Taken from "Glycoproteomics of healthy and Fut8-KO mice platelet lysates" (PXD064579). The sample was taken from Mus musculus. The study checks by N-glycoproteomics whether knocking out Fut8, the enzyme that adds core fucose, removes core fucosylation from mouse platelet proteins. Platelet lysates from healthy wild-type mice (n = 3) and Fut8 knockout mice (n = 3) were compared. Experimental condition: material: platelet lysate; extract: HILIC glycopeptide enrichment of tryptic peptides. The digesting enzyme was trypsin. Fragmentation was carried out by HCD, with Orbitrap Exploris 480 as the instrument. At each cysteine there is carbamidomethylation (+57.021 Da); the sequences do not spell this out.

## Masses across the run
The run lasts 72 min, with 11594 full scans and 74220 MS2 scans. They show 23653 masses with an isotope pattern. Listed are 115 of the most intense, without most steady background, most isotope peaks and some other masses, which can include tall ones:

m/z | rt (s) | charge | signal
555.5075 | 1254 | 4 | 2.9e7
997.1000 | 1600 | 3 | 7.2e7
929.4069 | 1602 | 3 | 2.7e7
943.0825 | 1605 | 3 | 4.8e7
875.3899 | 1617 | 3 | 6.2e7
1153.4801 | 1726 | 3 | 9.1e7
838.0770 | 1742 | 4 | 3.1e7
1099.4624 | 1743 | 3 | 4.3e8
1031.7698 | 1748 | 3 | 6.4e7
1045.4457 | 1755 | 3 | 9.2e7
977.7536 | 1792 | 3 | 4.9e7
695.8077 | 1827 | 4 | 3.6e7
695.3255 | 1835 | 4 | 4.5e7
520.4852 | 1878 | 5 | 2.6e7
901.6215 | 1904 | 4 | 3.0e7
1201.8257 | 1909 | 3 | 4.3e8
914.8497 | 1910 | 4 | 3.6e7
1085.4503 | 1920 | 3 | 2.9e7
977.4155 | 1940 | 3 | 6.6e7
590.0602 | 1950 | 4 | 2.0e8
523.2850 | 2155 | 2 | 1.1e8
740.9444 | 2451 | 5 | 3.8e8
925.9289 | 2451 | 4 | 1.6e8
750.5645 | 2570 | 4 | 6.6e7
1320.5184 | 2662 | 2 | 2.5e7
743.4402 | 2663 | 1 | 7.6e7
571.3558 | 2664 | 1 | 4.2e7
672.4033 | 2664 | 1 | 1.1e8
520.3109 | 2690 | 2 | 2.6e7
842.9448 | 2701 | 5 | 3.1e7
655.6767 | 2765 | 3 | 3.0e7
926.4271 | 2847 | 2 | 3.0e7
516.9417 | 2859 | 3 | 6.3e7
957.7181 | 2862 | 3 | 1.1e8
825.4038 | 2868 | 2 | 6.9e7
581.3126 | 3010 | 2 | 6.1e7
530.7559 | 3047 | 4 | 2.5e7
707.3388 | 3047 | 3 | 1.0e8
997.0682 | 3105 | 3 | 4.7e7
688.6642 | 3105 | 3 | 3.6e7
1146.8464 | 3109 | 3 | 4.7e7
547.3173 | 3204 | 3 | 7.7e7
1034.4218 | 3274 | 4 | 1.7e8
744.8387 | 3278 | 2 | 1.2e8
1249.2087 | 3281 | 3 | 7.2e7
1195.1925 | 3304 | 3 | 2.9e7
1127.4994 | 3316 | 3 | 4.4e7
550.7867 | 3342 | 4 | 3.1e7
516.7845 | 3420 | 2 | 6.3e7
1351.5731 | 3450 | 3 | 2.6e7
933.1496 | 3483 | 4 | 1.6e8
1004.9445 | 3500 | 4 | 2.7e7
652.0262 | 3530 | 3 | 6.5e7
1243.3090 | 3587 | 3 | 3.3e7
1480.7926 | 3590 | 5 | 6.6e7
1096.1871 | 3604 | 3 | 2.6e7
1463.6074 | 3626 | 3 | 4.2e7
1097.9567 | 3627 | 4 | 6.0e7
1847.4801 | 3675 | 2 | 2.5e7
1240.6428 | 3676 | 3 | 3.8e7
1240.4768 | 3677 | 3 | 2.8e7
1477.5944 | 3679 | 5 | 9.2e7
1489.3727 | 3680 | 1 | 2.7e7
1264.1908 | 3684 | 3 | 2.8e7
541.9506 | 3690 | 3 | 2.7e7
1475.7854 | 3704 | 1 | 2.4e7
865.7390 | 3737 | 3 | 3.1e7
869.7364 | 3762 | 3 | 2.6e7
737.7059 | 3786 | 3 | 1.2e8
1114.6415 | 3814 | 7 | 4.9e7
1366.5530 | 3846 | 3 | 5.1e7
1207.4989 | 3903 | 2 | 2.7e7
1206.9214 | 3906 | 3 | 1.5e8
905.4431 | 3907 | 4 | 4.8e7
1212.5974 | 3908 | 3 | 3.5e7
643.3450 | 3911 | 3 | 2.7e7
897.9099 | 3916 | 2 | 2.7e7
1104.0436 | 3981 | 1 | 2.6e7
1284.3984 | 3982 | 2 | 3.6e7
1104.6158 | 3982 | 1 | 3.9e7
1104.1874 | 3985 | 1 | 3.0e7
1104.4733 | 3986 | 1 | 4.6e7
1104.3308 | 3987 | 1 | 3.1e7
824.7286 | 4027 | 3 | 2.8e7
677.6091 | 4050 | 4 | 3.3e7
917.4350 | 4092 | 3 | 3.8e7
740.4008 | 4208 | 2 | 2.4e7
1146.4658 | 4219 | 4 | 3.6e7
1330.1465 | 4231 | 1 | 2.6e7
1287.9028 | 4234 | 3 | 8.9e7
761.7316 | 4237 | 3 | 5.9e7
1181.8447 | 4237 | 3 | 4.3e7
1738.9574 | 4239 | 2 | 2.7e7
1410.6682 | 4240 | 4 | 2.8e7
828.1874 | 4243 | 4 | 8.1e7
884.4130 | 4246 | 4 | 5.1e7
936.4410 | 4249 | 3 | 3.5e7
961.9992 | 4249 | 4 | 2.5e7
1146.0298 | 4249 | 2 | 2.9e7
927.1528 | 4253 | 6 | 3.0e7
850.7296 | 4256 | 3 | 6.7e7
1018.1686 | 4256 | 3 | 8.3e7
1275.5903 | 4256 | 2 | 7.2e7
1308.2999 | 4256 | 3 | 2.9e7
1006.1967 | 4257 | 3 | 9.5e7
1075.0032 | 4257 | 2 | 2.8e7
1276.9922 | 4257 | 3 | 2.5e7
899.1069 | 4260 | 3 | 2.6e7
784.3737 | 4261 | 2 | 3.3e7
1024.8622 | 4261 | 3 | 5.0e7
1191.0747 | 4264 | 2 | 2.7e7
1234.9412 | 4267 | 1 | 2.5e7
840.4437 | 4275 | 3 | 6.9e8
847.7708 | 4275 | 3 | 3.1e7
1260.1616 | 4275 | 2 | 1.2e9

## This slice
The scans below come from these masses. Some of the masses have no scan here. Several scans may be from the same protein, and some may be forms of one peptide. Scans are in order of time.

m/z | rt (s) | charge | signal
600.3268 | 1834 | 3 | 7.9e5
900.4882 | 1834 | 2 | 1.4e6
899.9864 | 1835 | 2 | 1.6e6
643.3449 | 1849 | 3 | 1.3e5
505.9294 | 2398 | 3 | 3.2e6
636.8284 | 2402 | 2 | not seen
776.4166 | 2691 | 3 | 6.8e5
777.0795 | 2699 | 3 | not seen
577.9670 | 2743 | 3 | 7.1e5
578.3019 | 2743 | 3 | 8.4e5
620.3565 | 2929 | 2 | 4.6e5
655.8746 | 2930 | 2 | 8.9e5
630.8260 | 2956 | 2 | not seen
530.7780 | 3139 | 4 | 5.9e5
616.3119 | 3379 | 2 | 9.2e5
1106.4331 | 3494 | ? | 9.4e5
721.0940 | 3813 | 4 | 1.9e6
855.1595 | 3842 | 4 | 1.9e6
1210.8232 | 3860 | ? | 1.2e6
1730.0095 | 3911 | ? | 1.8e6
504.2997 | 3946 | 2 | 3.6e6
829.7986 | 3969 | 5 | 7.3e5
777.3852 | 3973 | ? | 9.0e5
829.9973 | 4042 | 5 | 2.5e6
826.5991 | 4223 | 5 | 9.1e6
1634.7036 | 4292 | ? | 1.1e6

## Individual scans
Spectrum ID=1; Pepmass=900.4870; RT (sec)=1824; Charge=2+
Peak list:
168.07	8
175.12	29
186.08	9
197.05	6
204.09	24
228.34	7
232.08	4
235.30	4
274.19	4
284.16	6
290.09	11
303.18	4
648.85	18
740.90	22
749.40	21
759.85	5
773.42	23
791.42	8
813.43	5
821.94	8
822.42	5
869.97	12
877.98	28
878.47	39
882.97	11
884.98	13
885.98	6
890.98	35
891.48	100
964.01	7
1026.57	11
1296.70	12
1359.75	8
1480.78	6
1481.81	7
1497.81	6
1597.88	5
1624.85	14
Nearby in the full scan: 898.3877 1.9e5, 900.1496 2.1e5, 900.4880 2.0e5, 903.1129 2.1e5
Possible identities:
1) LSTPSPSSIRPVHHQR isolated at M+1: good, 85%
Source protein: Integrin alpha-IIb (Itga2b, Q9QUM0)
Identified fragments: 175.12 [y1]; 303.18 [y2]; 773.42 [y6]; 1497.81 [y13]; 749.40 [y13(2+)]; 1026.57 [b10]; 1359.75 [b13]; 1624.85 [b15]; 1296.70 [y11-NH3]; 648.85 [y11-NH3(2+)]; 1480.78 [y13-NH3]; 740.90 [y13-NH3(2+)]; 791.42 [y14-NH3(2+)]; 284.16 [b3-H2O]; 890.98 [p-H2O(2+)]; 891.48 [p-NH3(2+)]

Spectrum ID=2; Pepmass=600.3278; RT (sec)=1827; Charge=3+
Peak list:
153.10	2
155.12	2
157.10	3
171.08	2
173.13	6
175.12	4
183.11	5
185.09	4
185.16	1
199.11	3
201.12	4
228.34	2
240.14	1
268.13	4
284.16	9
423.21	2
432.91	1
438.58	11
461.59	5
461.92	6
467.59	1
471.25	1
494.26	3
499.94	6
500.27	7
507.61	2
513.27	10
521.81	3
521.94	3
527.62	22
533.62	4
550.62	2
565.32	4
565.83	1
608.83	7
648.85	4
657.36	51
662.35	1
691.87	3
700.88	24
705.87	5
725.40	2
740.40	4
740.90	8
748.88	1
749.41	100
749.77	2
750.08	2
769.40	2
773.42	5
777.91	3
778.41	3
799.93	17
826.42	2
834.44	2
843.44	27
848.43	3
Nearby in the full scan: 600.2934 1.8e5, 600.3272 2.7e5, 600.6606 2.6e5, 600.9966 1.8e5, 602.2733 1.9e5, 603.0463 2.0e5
Possible identities:
1) LSTPSPSSIRPVHHQR: firm, 99%
Source protein: Integrin alpha-IIb (Itga2b, Q9QUM0)
Identified fragments: 175.12 [y1]; 773.42 [y6]; 521.81 [y8(2+)]; 565.32 [y9(2+)]; 608.83 [y10(2+)]; 657.36 [y11(2+)]; 700.88 [y12(2+)]; 749.41 [y13(2+)]; 499.94 [y13(3+)]; 799.93 [y14(2+)]; 533.62 [y14(3+)]; 843.44 [y15(2+)]; 201.12 [b2]; 423.21 [y3-NH3]; 648.85 [y11-NH3(2+)]; 691.87 [y12-H2O(2+)]; 740.90 [y13-NH3(2+)]; 834.44 [y15-H2O(2+)]; 183.11 [b2-H2O]; 284.16 [b3-H2O]; 173.13 [a2]; 157.10 [internal PS-CO]; 185.09 [internal PS]; 199.11 [internal TP]; 471.25 [internal PVHH]

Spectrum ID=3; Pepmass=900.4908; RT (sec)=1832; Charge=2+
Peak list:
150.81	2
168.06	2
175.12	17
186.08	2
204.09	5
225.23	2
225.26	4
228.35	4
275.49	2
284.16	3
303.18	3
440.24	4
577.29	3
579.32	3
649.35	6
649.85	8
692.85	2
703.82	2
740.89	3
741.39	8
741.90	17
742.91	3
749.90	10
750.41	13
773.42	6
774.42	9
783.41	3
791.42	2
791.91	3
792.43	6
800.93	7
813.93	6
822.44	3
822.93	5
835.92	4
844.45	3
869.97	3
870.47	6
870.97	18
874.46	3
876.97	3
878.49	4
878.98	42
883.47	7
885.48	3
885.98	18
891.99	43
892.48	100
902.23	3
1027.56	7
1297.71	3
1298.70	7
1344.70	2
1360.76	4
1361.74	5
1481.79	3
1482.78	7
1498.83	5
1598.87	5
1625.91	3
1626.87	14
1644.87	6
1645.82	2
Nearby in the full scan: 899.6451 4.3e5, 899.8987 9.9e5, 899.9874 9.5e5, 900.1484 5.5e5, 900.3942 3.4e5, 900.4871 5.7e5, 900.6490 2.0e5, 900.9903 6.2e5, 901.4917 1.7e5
Possible identities:
1) LSTPSPSSIRPVHHQR isolated at M+1: good, 85%
Source protein: Integrin alpha-IIb (Itga2b, Q9QUM0)
Identified fragments: 175.12 [y1]; 303.18 [y2]; 440.24 [y3]; 577.29 [y4]; 773.42 [y6]; 1598.87 [y14]; 870.47 [b9]; 740.89 [y13-NH3(2+)]; 791.42 [y14-NH3(2+)]; 284.16 [b3-H2O]; 741.39 [y13-NH3(2+) M+1]; 774.42 [y6 M+1]

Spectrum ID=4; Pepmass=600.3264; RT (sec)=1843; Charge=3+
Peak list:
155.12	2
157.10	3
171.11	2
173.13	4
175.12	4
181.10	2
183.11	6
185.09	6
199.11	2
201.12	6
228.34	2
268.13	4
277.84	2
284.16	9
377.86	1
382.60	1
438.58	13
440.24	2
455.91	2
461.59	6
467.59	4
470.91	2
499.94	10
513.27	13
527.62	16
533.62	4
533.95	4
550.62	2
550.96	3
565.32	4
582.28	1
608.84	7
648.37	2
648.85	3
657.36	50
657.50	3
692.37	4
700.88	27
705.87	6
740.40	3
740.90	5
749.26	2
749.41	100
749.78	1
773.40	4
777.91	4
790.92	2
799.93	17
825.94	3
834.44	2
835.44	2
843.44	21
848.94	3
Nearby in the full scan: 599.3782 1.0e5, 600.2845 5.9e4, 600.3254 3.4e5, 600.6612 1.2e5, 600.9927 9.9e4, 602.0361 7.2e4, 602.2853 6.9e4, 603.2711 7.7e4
Same precursor as scan 2 and at about the same time. The peaks in common include that scan's y10(2+), y11(2+), y12(2+), y13(2+), y13(3+), y14(2+), y14(3+) and y15(2+).
Possible identities:
1) LSTPSPSSIRPVHHQR: firm, 99%
Source protein: Integrin alpha-IIb (Itga2b, Q9QUM0)
Identified fragments: 175.12 [y1]; 440.24 [y3]; 565.32 [y9(2+)]; 608.84 [y10(2+)]; 657.36 [y11(2+)]; 700.88 [y12(2+)]; 749.41 [y13(2+)]; 499.94 [y13(3+)]; 799.93 [y14(2+)]; 533.62 [y14(3+)]; 843.44 [y15(2+)]; 201.12 [b2]; 648.85 [y11-NH3(2+)]; 692.37 [y12-NH3(2+)]; 740.90 [y13-NH3(2+)]; 790.92 [y14-H2O(2+)]; 834.44 [y15-H2O(2+)]; 183.11 [b2-H2O]; 284.16 [b3-H2O]; 173.13 [a2]; 157.10 [internal PS-CO]; 171.11 [internal TP-CO]; 181.10 [internal TP-H2O]; 185.09 [internal PS]; 199.11 [internal TP]; 533.95 [y14(3+) M+1]

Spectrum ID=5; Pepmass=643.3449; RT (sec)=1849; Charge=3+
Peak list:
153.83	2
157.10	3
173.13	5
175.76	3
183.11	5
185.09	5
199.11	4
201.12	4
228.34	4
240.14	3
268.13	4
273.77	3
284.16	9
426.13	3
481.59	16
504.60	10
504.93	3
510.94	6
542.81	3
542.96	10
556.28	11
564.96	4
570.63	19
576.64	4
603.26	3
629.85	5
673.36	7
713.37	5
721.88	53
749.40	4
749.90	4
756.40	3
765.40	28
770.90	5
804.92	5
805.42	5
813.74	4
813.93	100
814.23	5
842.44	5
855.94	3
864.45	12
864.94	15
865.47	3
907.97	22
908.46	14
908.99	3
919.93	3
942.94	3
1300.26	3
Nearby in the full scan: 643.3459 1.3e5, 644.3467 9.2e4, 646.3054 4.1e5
Against scan 2, this peptide measures about 129.05 Da heavier. Recurring here: that scan's b2. Moved by the same mass, divided by the ion's charge: scan 2's y9(2+) to 629.85 (y10(2+) here), y10(2+) to 673.36 (y11(2+) here), y11(2+) to 721.88 (y12(2+) here), y12(2+) to 765.40 (y13(2+) here), y13(2+) to 813.93 (y14(2+) here).
Possible identities:
1) LSTPSPSSIRPVHHQRE: good, 90%
Source protein: Integrin alpha-IIb (Itga2b, Q9QUM0)
Identified fragments: 805.42 [y6]; 629.85 [y10(2+)]; 673.36 [y11(2+)]; 721.88 [y12(2+)]; 765.40 [y13(2+)]; 813.93 [y14(2+)]; 542.96 [y14(3+)]; 864.45 [y15(2+)]; 907.97 [y16(2+)]; 201.12 [b2]; 713.37 [y12-NH3(2+)]; 756.40 [y13-H2O(2+)]; 804.92 [y14-H2O(2+)]; 855.94 [y15-NH3(2+)]; 183.11 [b2-H2O]; 284.16 [b3-H2O]; 173.13 [a2]; 157.10 [internal PS-CO]; 185.09 [internal PS]; 199.11 [internal TP]

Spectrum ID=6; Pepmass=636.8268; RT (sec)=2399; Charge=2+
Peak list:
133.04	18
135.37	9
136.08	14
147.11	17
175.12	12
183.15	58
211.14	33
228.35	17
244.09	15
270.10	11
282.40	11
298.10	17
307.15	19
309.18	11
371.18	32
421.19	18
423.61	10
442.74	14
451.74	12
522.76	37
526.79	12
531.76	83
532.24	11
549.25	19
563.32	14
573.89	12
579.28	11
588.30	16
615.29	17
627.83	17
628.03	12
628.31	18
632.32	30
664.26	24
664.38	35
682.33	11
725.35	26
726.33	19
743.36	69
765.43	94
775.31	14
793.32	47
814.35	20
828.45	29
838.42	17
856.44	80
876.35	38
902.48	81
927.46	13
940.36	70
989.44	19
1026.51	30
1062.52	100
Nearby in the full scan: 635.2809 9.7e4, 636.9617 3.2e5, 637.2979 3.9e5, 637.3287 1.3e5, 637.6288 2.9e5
Possible identities:
1) PICHTTGAFLR: firm, 99%
Source protein: Integrin alpha-IIb (Itga2b, Q9QUM0)
Identified fragments: 175.12 [y1]; 563.32 [y5]; 664.38 [y6]; 765.43 [y7]; 902.48 [y8]; 451.74 [y8(2+)]; 1062.52 [y9]; 531.76 [y9(2+)]; 588.30 [y10(2+)]; 211.14 [b2]; 371.18 [b3]; 442.74 [y8-H2O(2+)]; 522.76 [y9-H2O(2+)]; 183.15 [a2]; 627.83 [p-H2O(2+)]; 628.31 [p-NH3(2+)]; 133.04 [C(cam) immonium]

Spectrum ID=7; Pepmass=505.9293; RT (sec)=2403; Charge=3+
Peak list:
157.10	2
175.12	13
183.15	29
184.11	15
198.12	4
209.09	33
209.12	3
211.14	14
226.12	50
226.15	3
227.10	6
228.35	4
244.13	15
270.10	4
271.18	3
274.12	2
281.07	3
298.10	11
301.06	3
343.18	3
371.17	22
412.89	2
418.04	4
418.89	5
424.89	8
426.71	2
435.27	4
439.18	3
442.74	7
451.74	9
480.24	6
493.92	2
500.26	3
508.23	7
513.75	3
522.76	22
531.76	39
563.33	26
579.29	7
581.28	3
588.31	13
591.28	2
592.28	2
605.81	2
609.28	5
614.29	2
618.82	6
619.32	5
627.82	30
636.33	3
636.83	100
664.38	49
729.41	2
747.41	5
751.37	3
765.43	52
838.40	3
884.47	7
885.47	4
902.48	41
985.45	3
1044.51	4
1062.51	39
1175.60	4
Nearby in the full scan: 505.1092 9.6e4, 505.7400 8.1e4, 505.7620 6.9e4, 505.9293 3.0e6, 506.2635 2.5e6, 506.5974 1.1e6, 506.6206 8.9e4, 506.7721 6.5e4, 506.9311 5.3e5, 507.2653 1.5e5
Relative to scan 6, the neutral mass is about 243.13 Da heavier. Shared peaks include scan 6's y5, y6, y7, y8, y8(2+), y9, y9(2+) and y10(2+). Shifted by that mass: scan 6's b3 to 614.29 (b5 here).
Possible identities:
1) DKPICHTTGAFLR: firm, 99%
Source protein: Integrin alpha-IIb (Itga2b, Q9QUM0)
Identified fragments: 175.12 [y1]; 435.27 [y3]; 563.33 [y5]; 664.38 [y6]; 765.43 [y7]; 902.48 [y8]; 451.74 [y8(2+)]; 1062.51 [y9]; 531.76 [y9(2+)]; 1175.60 [y10]; 588.31 [y10(2+)]; 636.83 [y11(2+)]; 424.89 [y11(3+)]; 244.13 [b2]; 614.29 [b5]; 426.71 [b7(2+)]; 271.18 [y2-NH3]; 747.41 [y7-H2O]; 884.47 [y8-H2O]; 885.47 [y8-NH3]; 442.74 [y8-H2O(2+)]; 1044.51 [y9-H2O]; 522.76 [y9-H2O(2+)]; 579.29 [y10-H2O(2+)]; 627.82 [y11-H2O(2+)]; 226.12 [b2-H2O]; 227.10 [b2-NH3]; 183.15 [internal PI-CO]; 211.14 [internal PI]; 270.10 [internal CH-CO]; 274.12 [internal IC]; 298.10 [internal CH]; 371.17 [internal PIC]; 508.23 [internal PICH]; 609.28 [internal PICHT]

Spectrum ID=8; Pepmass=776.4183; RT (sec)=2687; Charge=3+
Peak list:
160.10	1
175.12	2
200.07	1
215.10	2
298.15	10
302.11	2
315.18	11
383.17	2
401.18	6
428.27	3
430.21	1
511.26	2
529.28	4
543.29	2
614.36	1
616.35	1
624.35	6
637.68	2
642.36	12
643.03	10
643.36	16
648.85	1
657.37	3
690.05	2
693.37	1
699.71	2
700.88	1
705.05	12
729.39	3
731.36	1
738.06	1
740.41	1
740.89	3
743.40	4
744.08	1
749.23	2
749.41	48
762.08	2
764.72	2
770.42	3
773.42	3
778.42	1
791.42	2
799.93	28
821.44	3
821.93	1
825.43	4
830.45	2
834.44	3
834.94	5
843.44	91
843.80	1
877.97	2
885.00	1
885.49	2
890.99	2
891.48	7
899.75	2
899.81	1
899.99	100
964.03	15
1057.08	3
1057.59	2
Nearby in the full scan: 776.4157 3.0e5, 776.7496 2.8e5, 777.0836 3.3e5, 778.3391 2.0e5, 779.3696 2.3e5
Against scan 2, the neutral mass is about 528.27 Da heavier. Shared peaks include that scan's y1, y6, y11(2+), y12(2+), y13(2+), y14(2+) and y15(2+). Shifted by that mass: scan 2's b2 to 729.39 (b6 here).
Possible identities:
1) VDWKLSTPSPSSIRPVHHQR: firm, 99%
Source protein: Integrin alpha-IIb (Itga2b, Q9QUM0)
Identified fragments: 175.12 [y1]; 773.42 [y6]; 657.37 [y11(2+)]; 700.88 [y12(2+)]; 749.41 [y13(2+)]; 799.93 [y14(2+)]; 843.44 [y15(2+)]; 899.99 [y16(2+)]; 964.03 [y17(2+)]; 643.03 [y17(3+)]; 1057.08 [y18(2+)]; 705.05 [y18(3+)]; 743.40 [y19(3+)]; 215.10 [b2]; 401.18 [b3]; 529.28 [b4]; 642.36 [b5]; 729.39 [b6]; 830.45 [b7]; 648.85 [y11-NH3(2+)]; 740.41 [y13-H2O(2+)]; 740.89 [y13-NH3(2+)]; 791.42 [y14-NH3(2+)]; 834.44 [y15-H2O(2+)]; 834.94 [y15-NH3(2+)]; 890.99 [y16-H2O(2+)]; 891.48 [y16-NH3(2+)]; 383.17 [b3-H2O]; 511.26 [b4-H2O]; 624.35 [b5-H2O]; 770.42 [p-H2O(3+)]; 302.11 [internal DW]; 315.18 [internal WK]; 428.27 [internal WKL]; 430.21 [internal DWK]; 643.36 [y17(3+) M+1]

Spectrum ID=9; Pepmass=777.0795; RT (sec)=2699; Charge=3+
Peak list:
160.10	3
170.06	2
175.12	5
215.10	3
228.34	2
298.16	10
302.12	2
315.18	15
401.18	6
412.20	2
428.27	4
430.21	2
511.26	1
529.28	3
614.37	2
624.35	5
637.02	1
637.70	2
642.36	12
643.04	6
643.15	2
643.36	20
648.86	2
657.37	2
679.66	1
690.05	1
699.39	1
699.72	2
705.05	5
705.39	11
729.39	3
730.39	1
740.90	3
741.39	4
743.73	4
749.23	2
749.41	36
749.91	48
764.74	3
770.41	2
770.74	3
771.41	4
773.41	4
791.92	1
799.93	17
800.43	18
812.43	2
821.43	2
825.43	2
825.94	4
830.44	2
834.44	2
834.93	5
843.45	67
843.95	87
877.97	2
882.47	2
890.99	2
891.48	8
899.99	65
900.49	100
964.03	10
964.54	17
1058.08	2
Possible identities:
1) VDWKLSTPSPSSIRPVHHQR isolated at M+2: good, 90%
Source protein: Integrin alpha-IIb (Itga2b, Q9QUM0)
Identified fragments: 175.12 [y1]; 773.41 [y6]; 657.37 [y11(2+)]; 749.41 [y13(2+)]; 799.93 [y14(2+)]; 843.45 [y15(2+)]; 899.99 [y16(2+)]; 964.03 [y17(2+)]; 705.05 [y18(3+)]; 215.10 [b2]; 401.18 [b3]; 529.28 [b4]; 642.36 [b5]; 729.39 [b6]; 830.44 [b7]; 648.86 [y11-NH3(2+)]; 740.90 [y13-NH3(2+)]; 834.44 [y15-H2O(2+)]; 834.93 [y15-NH3(2+)]; 890.99 [y16-H2O(2+)]; 891.48 [y16-NH3(2+)]; 624.35 [b5-H2O]; 812.43 [b7-H2O]; 614.37 [a5]; 770.41 [p-H2O(3+)]; 770.74 [p-NH3(3+)]; 302.12 [internal DW]; 315.18 [internal WK]; 428.27 [internal WKL]; 430.21 [internal DWK]; 643.36 [b5 M+1]; 705.39 [y18(3+) M+1]; 741.39 [y13-NH3(2+) M+1]; 749.91 [y13(2+) M+1]; 800.43 [y14(2+) M+1]; 843.95 [y15(2+) M+1]; 900.49 [y16(2+) M+1]; 964.54 [y17(2+) M+1]

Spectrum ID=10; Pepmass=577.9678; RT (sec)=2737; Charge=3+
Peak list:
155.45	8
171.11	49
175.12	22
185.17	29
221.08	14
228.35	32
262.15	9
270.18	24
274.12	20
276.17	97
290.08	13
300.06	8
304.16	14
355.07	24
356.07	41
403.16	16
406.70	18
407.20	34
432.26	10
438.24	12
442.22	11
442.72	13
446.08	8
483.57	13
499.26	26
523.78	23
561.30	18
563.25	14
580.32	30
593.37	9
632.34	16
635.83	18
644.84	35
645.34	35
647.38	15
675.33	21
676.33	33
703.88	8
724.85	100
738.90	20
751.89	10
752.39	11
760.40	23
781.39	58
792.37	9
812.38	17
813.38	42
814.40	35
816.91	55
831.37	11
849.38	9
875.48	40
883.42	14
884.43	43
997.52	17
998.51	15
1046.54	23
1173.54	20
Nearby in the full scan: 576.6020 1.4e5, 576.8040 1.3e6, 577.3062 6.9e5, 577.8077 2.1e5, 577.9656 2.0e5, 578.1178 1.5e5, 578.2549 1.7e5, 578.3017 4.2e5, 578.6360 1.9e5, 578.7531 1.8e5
Possible identities:
1) VALCELGNPMKKDTR: firm, 99%
Source protein: Integrin alpha-IIb (Itga2b, Q9QUM0)
Identified fragments: 175.12 [y1]; 276.17 [y2]; 647.38 [y5]; 875.48 [y7]; 438.24 [y7(2+)]; 1046.54 [y9]; 523.78 [y9(2+)]; 580.32 [y10(2+)]; 644.84 [y11(2+)]; 724.85 [y12(2+)]; 483.57 [y12(3+)]; 781.39 [y13(2+)]; 816.91 [y14(2+)]; 171.11 [b2]; 760.40 [y6-H2O]; 635.83 [y11-H2O(2+)]; 274.12 [internal LC]; 290.08 [internal CE]; 403.16 [internal LCE]; 645.34 [y11(2+) M+1]
Another precursor seems to contribute: PKHEFSVDMTCEGCAEAVSR, 4+, precursor 578.25. Ions: 262.15 [y2]; 432.26 [y4]; 561.30 [y5]; 632.34 [y6]; 792.37 [y7]; 849.38 [y8]

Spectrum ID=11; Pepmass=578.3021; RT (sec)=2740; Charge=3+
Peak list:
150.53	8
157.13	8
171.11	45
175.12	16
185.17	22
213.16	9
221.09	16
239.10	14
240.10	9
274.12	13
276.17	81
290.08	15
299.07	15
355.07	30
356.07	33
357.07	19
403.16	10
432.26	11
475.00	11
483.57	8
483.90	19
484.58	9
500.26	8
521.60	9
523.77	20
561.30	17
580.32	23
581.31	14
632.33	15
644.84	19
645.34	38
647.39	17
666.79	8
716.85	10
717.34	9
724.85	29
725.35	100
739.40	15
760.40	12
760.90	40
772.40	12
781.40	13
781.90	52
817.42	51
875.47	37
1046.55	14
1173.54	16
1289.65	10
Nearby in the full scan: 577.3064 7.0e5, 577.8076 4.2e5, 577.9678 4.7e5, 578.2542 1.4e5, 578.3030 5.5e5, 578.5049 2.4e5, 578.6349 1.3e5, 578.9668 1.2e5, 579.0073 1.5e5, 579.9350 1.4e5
Possible identities:
1) VALCELGNPMKKDTR isolated at M+1: firm, 99%
Source protein: Integrin alpha-IIb (Itga2b, Q9QUM0)
Identified fragments: 175.12 [y1]; 276.17 [y2]; 647.39 [y5]; 875.47 [y7]; 1046.55 [y9]; 523.77 [y9(2+)]; 580.32 [y10(2+)]; 644.84 [y11(2+)]; 724.85 [y12(2+)]; 483.57 [y12(3+)]; 781.40 [y13(2+)]; 171.11 [b2]; 772.40 [y13-H2O(2+)]; 274.12 [internal LC]; 290.08 [internal CE]; 403.16 [internal LCE]; 483.90 [y12(3+) M+1]; 645.34 [y11(2+) M+1]; 725.35 [y12(2+) M+1]; 781.90 [y13(2+) M+1]

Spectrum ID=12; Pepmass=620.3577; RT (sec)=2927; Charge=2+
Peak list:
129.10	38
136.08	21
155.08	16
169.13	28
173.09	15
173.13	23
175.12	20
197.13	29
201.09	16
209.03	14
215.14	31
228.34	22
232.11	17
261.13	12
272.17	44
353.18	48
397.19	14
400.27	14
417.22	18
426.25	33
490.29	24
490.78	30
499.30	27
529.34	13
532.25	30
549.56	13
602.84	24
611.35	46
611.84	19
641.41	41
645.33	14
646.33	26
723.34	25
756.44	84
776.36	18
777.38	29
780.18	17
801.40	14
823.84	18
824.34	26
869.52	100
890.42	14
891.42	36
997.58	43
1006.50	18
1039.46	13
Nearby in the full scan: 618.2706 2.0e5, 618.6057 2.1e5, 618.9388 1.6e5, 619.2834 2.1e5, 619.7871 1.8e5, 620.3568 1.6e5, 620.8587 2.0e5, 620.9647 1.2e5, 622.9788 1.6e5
Possible identities:
1) ELQLDLQKPR: firm, 99%
Source protein: Integrin alpha-IIb (Itga2b, Q9QUM0)
Identified fragments: 175.12 [y1]; 272.17 [y2]; 400.27 [y3]; 641.41 [y5]; 756.44 [y6]; 869.52 [y7]; 997.58 [y8]; 499.30 [y8(2+)]; 490.29 [y8-H2O(2+)]; 490.78 [y8-NH3(2+)]; 353.18 [b3-H2O]; 215.14 [a2]; 611.35 [p-H2O(2+)]; 611.84 [p-NH3(2+)]

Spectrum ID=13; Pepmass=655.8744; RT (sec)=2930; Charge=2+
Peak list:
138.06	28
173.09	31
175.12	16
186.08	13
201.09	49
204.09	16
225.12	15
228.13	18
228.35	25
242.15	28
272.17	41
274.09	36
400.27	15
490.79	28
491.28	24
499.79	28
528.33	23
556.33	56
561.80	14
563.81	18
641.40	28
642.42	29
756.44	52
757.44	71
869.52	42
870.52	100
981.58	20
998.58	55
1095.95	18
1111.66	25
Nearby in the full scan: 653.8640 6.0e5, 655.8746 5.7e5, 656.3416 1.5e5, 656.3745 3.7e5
Compared with scan 12, the neutral mass is about 71.03 Da heavier. The two peak together, so the shorter may have broken off the longer in the ion source. Shared peaks include scan 12's y1, y2, y3, y6 and y7.
Possible identities:
1) AELQLDLQKPR: firm, 99%
Source protein: Integrin alpha-IIb (Itga2b, Q9QUM0)
Identified fragments: 175.12 [y1]; 272.17 [y2]; 400.27 [y3]; 528.33 [y4]; 756.44 [y6]; 869.52 [y7]; 201.09 [b2]; 173.09 [a2]

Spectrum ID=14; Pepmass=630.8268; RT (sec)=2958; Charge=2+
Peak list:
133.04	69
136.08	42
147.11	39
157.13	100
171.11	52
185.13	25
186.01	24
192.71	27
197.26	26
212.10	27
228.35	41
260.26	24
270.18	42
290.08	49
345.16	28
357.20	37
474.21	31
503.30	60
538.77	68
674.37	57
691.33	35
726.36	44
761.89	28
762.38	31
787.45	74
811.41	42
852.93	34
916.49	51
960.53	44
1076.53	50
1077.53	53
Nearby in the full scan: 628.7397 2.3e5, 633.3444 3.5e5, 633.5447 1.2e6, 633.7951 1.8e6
Possible identities:
1) ALCELGNPMKK: firm, 99%
Source protein: Integrin alpha-IIb (Itga2b, Q9QUM0)
Identified fragments: 147.11 [y1]; 503.30 [y4]; 674.37 [y6]; 787.45 [y7]; 916.49 [y8]; 1076.53 [y9]; 538.77 [y9(2+)]; 185.13 [b2]; 345.16 [b3]; 474.21 [b4]; 157.13 [a2]; 171.11 [internal LG]; 212.10 [internal NP]; 290.08 [internal CE]; 357.20 [internal PMK]; 133.04 [C(cam) immonium]; 1077.53 [y9 M+1]

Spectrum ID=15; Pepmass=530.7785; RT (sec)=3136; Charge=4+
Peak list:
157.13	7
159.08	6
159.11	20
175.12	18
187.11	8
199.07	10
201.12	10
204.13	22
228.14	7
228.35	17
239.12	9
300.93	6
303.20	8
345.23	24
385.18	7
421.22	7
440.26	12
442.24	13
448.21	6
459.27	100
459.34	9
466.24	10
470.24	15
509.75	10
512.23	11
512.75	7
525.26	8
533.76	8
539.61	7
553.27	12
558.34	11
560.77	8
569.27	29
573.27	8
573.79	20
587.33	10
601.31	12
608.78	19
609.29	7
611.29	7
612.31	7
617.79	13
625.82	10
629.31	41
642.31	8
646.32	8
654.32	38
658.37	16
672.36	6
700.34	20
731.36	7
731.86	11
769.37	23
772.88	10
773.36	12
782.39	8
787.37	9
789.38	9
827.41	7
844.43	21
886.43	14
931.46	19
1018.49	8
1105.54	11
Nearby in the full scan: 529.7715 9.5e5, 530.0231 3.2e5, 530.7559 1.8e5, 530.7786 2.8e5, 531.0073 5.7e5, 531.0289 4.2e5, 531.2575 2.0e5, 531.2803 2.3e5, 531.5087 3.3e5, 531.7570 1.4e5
Possible identities:
1) LEHTYELHNIGPGTVNGLR: firm, 99%
Source protein: Integrin alpha-IIb (Itga2b, Q9QUM0)
Identified fragments: 175.12 [y1]; 345.23 [y3]; 459.27 [y4]; 558.34 [y5]; 773.36 [b6]; 886.43 [b7]; 569.27 [b9(2+)]; 625.82 [b10(2+)]; 654.32 [b11(2+)]; 731.36 [b13(2+)]; 442.24 [y4-NH3]; 772.88 [b14-H2O(2+)]; 731.86 [b13(2+) M+1]
Another precursor seems to contribute: HTFSGVASVESSSGEAFHVGK, 4+, precursor 530.76. Ions: 204.13 [y2]; 239.12 [b2]; 303.20 [y3]; 440.26 [y4]; 587.33 [y5]; 629.31 [b6]; 658.37 [y6]; 700.34 [b7]; 787.37 [b8]; 844.43 [y8]; 931.46 [y9]; 1105.54 [y11]

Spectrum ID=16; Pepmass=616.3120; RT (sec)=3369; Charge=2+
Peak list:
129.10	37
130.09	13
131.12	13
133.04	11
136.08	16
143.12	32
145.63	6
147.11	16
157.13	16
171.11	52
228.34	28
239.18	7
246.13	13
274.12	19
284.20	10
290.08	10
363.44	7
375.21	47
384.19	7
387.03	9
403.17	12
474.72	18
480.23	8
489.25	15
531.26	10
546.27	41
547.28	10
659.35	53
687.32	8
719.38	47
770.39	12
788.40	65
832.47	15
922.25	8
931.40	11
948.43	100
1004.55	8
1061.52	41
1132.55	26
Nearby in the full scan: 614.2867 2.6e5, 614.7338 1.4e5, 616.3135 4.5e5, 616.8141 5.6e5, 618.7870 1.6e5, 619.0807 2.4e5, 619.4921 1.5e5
Against scan 10, this peptide measures about 500.27 Da lighter. Shared peaks include that scan's b2. Moved by the same mass, divided by the ion's charge: scan 10's y5 to 147.11 (y1 here), y7 to 375.21 (y3 here), y9 to 546.27 (y5 here), y12(2+) to 474.72 (y8(2+) here), y13(2+) to 531.26 (y9(2+) here).
Possible identities:
1) VALCELGNPMK: firm, 99%
Source protein: Integrin alpha-IIb (Itga2b, Q9QUM0)
Identified fragments: 147.11 [y1]; 375.21 [y3]; 489.25 [y4]; 546.27 [y5]; 659.35 [y6]; 788.40 [y7]; 948.43 [y8]; 474.72 [y8(2+)]; 1061.52 [y9]; 531.26 [y9(2+)]; 1132.55 [y10]; 171.11 [b2]; 284.20 [b3]; 129.10 [y1-H2O]; 130.09 [y1-NH3]; 770.39 [y7-H2O]; 931.40 [y8-NH3]; 143.12 [a2]; 246.13 [internal LC-CO]; 274.12 [internal LC]; 290.08 [internal CE]; 403.17 [internal LCE]; 133.04 [C(cam) immonium]

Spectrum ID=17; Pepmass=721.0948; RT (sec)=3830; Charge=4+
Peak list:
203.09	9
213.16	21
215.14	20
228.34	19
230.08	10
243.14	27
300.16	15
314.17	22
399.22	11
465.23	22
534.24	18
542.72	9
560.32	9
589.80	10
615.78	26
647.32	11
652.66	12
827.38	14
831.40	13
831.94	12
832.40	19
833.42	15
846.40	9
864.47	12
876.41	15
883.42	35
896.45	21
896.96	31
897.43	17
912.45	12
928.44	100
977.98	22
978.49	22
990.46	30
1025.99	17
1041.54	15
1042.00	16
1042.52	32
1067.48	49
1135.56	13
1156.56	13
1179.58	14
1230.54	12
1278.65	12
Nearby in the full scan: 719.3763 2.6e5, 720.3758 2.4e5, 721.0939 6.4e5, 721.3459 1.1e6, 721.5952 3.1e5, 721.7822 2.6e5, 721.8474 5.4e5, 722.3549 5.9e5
Possible identities:
1) IEAANDGEGAYEAELAVHLPPGAHYMR: tentative, 60%
Source protein: Integrin alpha-IIb (Itga2b, Q9QUM0), if the peptide is right
Identified fragments: 831.40 [y7]; 928.44 [y8]; 1041.54 [y9]; 589.80 [y10(2+)]; 243.14 [b2]; 314.17 [b3]; 1025.99 [b20(2+)]; 215.14 [a2]

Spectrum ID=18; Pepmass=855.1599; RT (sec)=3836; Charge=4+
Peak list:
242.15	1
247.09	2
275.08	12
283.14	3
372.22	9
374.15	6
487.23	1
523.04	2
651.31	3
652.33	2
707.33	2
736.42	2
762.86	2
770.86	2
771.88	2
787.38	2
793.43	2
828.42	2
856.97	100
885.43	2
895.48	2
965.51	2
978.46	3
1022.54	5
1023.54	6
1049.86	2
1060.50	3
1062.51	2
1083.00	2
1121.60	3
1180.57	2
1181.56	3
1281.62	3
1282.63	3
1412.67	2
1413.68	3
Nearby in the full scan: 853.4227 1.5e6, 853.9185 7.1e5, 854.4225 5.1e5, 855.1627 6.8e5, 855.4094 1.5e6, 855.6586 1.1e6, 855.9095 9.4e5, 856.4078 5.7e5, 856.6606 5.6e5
Possible identities:
1) NCVLDQTKTPVSCFNIQMCVGATGHNIPQK: good, 90%
Source protein: Integrin alpha-IIb (Itga2b, Q9QUM0)
Identified fragments: 372.22 [y3]; 736.42 [y6]; 793.43 [y7]; 965.51 [y9]; 1022.54 [y10]; 1121.60 [y11]; 1281.62 [y12]; 1412.67 [y13]; 770.86 [y14(2+)]; 275.08 [b2]; 374.15 [b3]; 487.23 [b4]; 1060.50 [b9]; 247.09 [a2]; 1023.54 [y10 M+1]; 1282.63 [y12 M+1]; 1413.68 [y13 M+1]

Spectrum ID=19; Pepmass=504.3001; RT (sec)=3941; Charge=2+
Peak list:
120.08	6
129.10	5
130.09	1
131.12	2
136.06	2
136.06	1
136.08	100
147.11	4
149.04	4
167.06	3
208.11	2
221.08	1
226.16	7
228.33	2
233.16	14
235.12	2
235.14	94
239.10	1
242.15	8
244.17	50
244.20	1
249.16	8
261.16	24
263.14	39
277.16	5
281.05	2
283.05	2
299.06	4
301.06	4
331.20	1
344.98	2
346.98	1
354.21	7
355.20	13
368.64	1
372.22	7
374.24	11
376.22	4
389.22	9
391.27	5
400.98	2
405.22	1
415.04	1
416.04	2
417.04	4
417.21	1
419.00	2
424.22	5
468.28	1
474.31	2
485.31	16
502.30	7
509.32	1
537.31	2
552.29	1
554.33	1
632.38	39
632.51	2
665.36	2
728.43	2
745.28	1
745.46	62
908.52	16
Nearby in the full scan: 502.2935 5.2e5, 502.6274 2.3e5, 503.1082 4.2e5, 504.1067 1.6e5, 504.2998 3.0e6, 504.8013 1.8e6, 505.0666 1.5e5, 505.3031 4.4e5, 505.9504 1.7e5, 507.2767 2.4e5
Possible identities:
1) VYLFLQPK: firm, 99%
Source protein: Integrin alpha-IIb (Itga2b, Q9QUM0)
Identified fragments: 147.11 [y1]; 244.17 [y2]; 372.22 [y3]; 485.31 [y4]; 632.38 [y5]; 745.46 [y6]; 908.52 [y7]; 263.14 [b2]; 376.22 [b3]; 129.10 [y1-H2O]; 130.09 [y1-NH3]; 226.16 [y2-H2O]; 354.21 [y3-H2O]; 355.20 [y3-NH3]; 468.28 [y4-NH3]; 728.43 [y6-NH3]; 235.14 [a2]; 233.16 [internal LF-CO]; 242.15 [internal LQ]; 249.16 [internal YL-CO]; 261.16 [internal LF]; 277.16 [internal YL]; 374.24 [internal LFL]; 389.22 [internal FLQ]; 424.22 [internal YLF]; 502.30 [internal LFLQ]; 537.31 [internal YLFL]; 120.08 [F immonium]; 136.08 [Y immonium]

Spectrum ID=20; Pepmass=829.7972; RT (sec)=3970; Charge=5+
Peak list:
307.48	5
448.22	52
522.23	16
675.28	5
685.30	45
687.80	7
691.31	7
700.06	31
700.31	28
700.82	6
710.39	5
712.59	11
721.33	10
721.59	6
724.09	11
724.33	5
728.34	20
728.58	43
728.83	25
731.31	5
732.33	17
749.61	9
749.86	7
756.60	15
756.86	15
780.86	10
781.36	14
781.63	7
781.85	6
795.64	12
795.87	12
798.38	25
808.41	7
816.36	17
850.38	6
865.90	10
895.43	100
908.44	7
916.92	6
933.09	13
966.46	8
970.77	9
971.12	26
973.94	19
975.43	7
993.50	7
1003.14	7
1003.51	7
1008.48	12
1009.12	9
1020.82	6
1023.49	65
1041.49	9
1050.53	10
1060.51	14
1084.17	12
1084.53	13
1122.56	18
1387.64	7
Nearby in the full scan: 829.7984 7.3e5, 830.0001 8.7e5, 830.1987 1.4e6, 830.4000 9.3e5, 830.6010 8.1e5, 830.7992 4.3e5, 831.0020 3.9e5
Possible identities:
1) LHGEQM(+15.99)ASYFGHSVAVTDVNGDGRHDLLVGAPLYMESR: good, 90%
Source protein: Integrin alpha-IIb (Itga2b, Q9QUM0)
Identified fragments: 522.23 [y4]; 685.30 [y5]; 798.38 [y6]; 895.43 [y7]; 448.22 [y7(2+)]; 966.46 [y8]; 1023.49 [y9]; 1122.56 [y10]; 993.50 [y18(2+)]; 1050.53 [y19(2+)]; 687.80 [b12(2+)]; 731.31 [b13(2+)]; 780.86 [b14(2+)]; 816.36 [b15(2+)]; 865.90 [b16(2+)]; 973.94 [b18(2+)]; 933.09 [b26(3+)]; 970.77 [b27(3+)]; 1008.48 [b28(3+)]; 1041.49 [b29(3+)]; 1060.51 [b30(3+)]; 1084.17 [b31(3+)]; 781.36 [y6-NH3]

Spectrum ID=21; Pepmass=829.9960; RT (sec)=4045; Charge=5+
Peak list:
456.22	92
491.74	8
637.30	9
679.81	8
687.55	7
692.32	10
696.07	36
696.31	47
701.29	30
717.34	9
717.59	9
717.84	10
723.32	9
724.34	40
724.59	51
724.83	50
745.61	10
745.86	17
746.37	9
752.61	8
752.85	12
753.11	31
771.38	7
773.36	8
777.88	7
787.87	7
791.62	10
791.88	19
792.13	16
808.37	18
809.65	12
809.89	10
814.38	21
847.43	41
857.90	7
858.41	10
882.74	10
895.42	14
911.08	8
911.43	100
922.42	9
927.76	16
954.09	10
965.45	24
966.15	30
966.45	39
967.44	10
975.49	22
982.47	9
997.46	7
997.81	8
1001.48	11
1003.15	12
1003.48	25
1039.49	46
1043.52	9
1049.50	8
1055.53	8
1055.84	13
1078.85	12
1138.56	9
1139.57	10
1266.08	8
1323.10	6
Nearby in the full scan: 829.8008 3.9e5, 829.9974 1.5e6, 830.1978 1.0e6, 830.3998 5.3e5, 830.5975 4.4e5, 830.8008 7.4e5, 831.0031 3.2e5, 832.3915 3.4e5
Possible identities:
1) LHGEQMASYFGHSVAVTDVN(+0.98)GDGRHDLLVGAPLYM(+15.99)ESR: tentative, 60%
2) LHGEQMASYFGHSVAVTDVNGDGRHDLLVGAPLYM(+15.99)ESR isolated at M+1: speculative, 30%
Either deamidation, or the instrument picked a heavier isotope.
Source protein: Integrin alpha-IIb (Itga2b, Q9QUM0)
Identified fragments, taking the likeliest candidate: 701.29 [y5]; 814.38 [y6]; 911.43 [y7]; 456.22 [y7(2+)]; 982.47 [y8]; 491.74 [y8(2+)]; 1039.49 [y9]; 1138.56 [y10]; 1001.48 [y18(2+)]; 696.31 [b6]; 679.81 [b12(2+)]; 723.32 [b13(2+)]; 808.37 [b15(2+)]; 857.90 [b16(2+)]; 1003.48 [b28(3+)]; 637.30 [y5-CH4SO]; 847.43 [y7-CH4SO]; 965.45 [y8-NH3]; 975.49 [y9-CH4SO]; 858.41 [b16(2+) M+1]; 1139.57 [y10 M+1]

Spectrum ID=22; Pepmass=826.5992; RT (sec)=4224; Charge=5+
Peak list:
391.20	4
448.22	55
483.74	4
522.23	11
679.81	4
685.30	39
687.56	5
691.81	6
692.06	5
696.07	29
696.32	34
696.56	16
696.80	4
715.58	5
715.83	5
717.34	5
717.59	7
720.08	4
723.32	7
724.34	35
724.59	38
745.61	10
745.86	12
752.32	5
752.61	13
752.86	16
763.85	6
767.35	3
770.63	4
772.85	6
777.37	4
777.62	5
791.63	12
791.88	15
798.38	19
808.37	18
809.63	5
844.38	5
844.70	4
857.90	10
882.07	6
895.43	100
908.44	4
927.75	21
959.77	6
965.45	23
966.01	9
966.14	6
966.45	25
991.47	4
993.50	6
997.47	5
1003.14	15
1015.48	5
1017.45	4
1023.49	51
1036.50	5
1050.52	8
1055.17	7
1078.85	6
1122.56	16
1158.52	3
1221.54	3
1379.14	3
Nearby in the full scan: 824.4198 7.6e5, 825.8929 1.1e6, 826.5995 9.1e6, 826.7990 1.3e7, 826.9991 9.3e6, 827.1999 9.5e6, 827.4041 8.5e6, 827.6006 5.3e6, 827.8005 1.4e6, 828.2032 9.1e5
Compared with scan 20, this peptide measures about 15.99 Da lighter. Recurring here: that scan's y5, y6, y7, y7(2+), y9, y10, y18(2+) and y19(2+). Moved by the same mass, divided by the ion's charge: scan 20's b12(2+) to 679.81, b13(2+) to 723.32, b14(2+) to 772.85, b15(2+) to 808.37, b16(2+) to 857.90.
Possible identities:
1) LHGEQMASYFGHSVAVTDVNGDGRHDLLVGAPLYMESR: firm, 99%
Source protein: Integrin alpha-IIb (Itga2b, Q9QUM0)
Identified fragments: 391.20 [y3]; 522.23 [y4]; 685.30 [y5]; 798.38 [y6]; 895.43 [y7]; 448.22 [y7(2+)]; 483.74 [y8(2+)]; 1023.49 [y9]; 1122.56 [y10]; 993.50 [y18(2+)]; 1050.52 [y19(2+)]; 696.32 [b6]; 767.35 [b7]; 1017.45 [b9]; 1221.54 [b11]; 679.81 [b12(2+)]; 723.32 [b13(2+)]; 772.85 [b14(2+)]; 808.37 [b15(2+)]; 857.90 [b16(2+)]; 908.44 [b17(2+)]; 1015.48 [b19(2+)]; 1158.52 [b22(2+)]; 927.75 [b26(3+)]; 965.45 [b27(3+)]; 1003.14 [b28(3+)]; 1055.17 [b30(3+)]; 1078.85 [b31(3+)]; 763.85 [b14-H2O(2+)]

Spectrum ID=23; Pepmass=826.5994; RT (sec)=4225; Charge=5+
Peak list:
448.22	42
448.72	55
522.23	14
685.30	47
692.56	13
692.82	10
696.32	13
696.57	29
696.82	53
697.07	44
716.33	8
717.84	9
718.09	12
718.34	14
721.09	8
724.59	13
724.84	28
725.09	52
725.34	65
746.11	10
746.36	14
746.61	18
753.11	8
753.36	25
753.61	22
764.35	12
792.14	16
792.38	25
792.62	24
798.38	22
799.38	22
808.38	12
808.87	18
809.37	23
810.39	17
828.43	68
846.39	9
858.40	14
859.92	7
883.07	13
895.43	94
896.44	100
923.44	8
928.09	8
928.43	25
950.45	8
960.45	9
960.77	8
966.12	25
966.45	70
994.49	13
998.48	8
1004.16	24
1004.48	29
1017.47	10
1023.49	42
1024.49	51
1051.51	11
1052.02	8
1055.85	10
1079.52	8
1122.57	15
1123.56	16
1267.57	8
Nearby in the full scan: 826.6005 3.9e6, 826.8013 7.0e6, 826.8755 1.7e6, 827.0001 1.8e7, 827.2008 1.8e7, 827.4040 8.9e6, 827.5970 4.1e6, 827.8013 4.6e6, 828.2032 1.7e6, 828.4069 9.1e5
The same precursor as scan 22 and at about the same time. Recurring here: scan 22's b15(2+), y4, y5, y6, y7, y7(2+), y9 and y10.
Possible identities:
1) LHGEQMASYFGHSVAVTDVNGDGRHDLLVGAPLYMESR: tentative, 60%
Source protein: Integrin alpha-IIb (Itga2b, Q9QUM0), if the peptide is right
Identified fragments: 522.23 [y4]; 685.30 [y5]; 798.38 [y6]; 895.43 [y7]; 448.22 [y7(2+)]; 1023.49 [y9]; 1122.57 [y10]; 696.32 [b6]; 808.38 [b15(2+)]; 792.38 [y14-NH3(2+)]; 799.38 [y6 M+1]; 896.44 [y7 M+1]; 1024.49 [y9 M+1]; 1123.56 [y10 M+1]

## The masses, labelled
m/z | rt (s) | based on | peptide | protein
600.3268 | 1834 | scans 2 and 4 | LSTPSPSSIRPVHHQR | Itga2b
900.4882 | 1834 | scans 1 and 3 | LSTPSPSSIRPVHHQR isolated at M+1 | Itga2b
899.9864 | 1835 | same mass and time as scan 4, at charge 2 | LSTPSPSSIRPVHHQR | Itga2b
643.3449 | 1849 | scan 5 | LSTPSPSSIRPVHHQRE | Itga2b
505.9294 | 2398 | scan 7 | DKPICHTTGAFLR | Itga2b
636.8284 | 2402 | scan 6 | PICHTTGAFLR | Itga2b
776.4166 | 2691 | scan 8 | VDWKLSTPSPSSIRPVHHQR | Itga2b
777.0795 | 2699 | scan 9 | VDWKLSTPSPSSIRPVHHQR isolated at M+2 | Itga2b
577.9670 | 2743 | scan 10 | VALCELGNPMKKDTR | Itga2b
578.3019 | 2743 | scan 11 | VALCELGNPMKKDTR isolated at M+1 | Itga2b
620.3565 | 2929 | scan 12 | ELQLDLQKPR | Itga2b
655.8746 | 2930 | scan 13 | AELQLDLQKPR | Itga2b
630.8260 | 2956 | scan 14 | ALCELGNPMKK | Itga2b
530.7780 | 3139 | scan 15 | LEHTYELHNIGPGTVNGLR | Itga2b
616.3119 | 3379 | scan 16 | VALCELGNPMK | Itga2b
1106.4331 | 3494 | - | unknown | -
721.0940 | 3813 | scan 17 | IEAANDGEGAYEAELAVHLPPGAHYMR (uncertain) | Itga2b, if the peptide is right
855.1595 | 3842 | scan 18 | NCVLDQTKTPVSCFNIQMCVGATGHNIPQK | Itga2b
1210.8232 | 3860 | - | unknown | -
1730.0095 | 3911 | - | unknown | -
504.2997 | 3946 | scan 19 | VYLFLQPK | Itga2b
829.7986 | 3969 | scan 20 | LHGEQM(+15.99)ASYFGHSVAVTDVNGDGRHDLLVGAPLYMESR | Itga2b
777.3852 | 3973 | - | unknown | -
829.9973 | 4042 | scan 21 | LHGEQMASYFGHSVAVTDVN(+0.98)GDGRHDLLVGAPLYM(+15.99)ESR (uncertain) | Itga2b
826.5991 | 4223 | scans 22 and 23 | LHGEQMASYFGHSVAVTDVNGDGRHDLLVGAPLYMESR | Itga2b
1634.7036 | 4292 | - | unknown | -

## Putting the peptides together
- Scans 1, 2, 3, 4, 5, 6, 7, 8, 9, 10, 11, 12, 13, 14, 15, 16, 18, 19, 20, 21 and 22: 14 peptides of Integrin alpha-IIb (Itga2b, Q9QUM0). These scans cover residues 310-347, 358-365, 502-531, 536-546, 571-583, 714-728, 810-828 and 864-884 of its 1033 residues. Scans 17 and 23 may belong here too.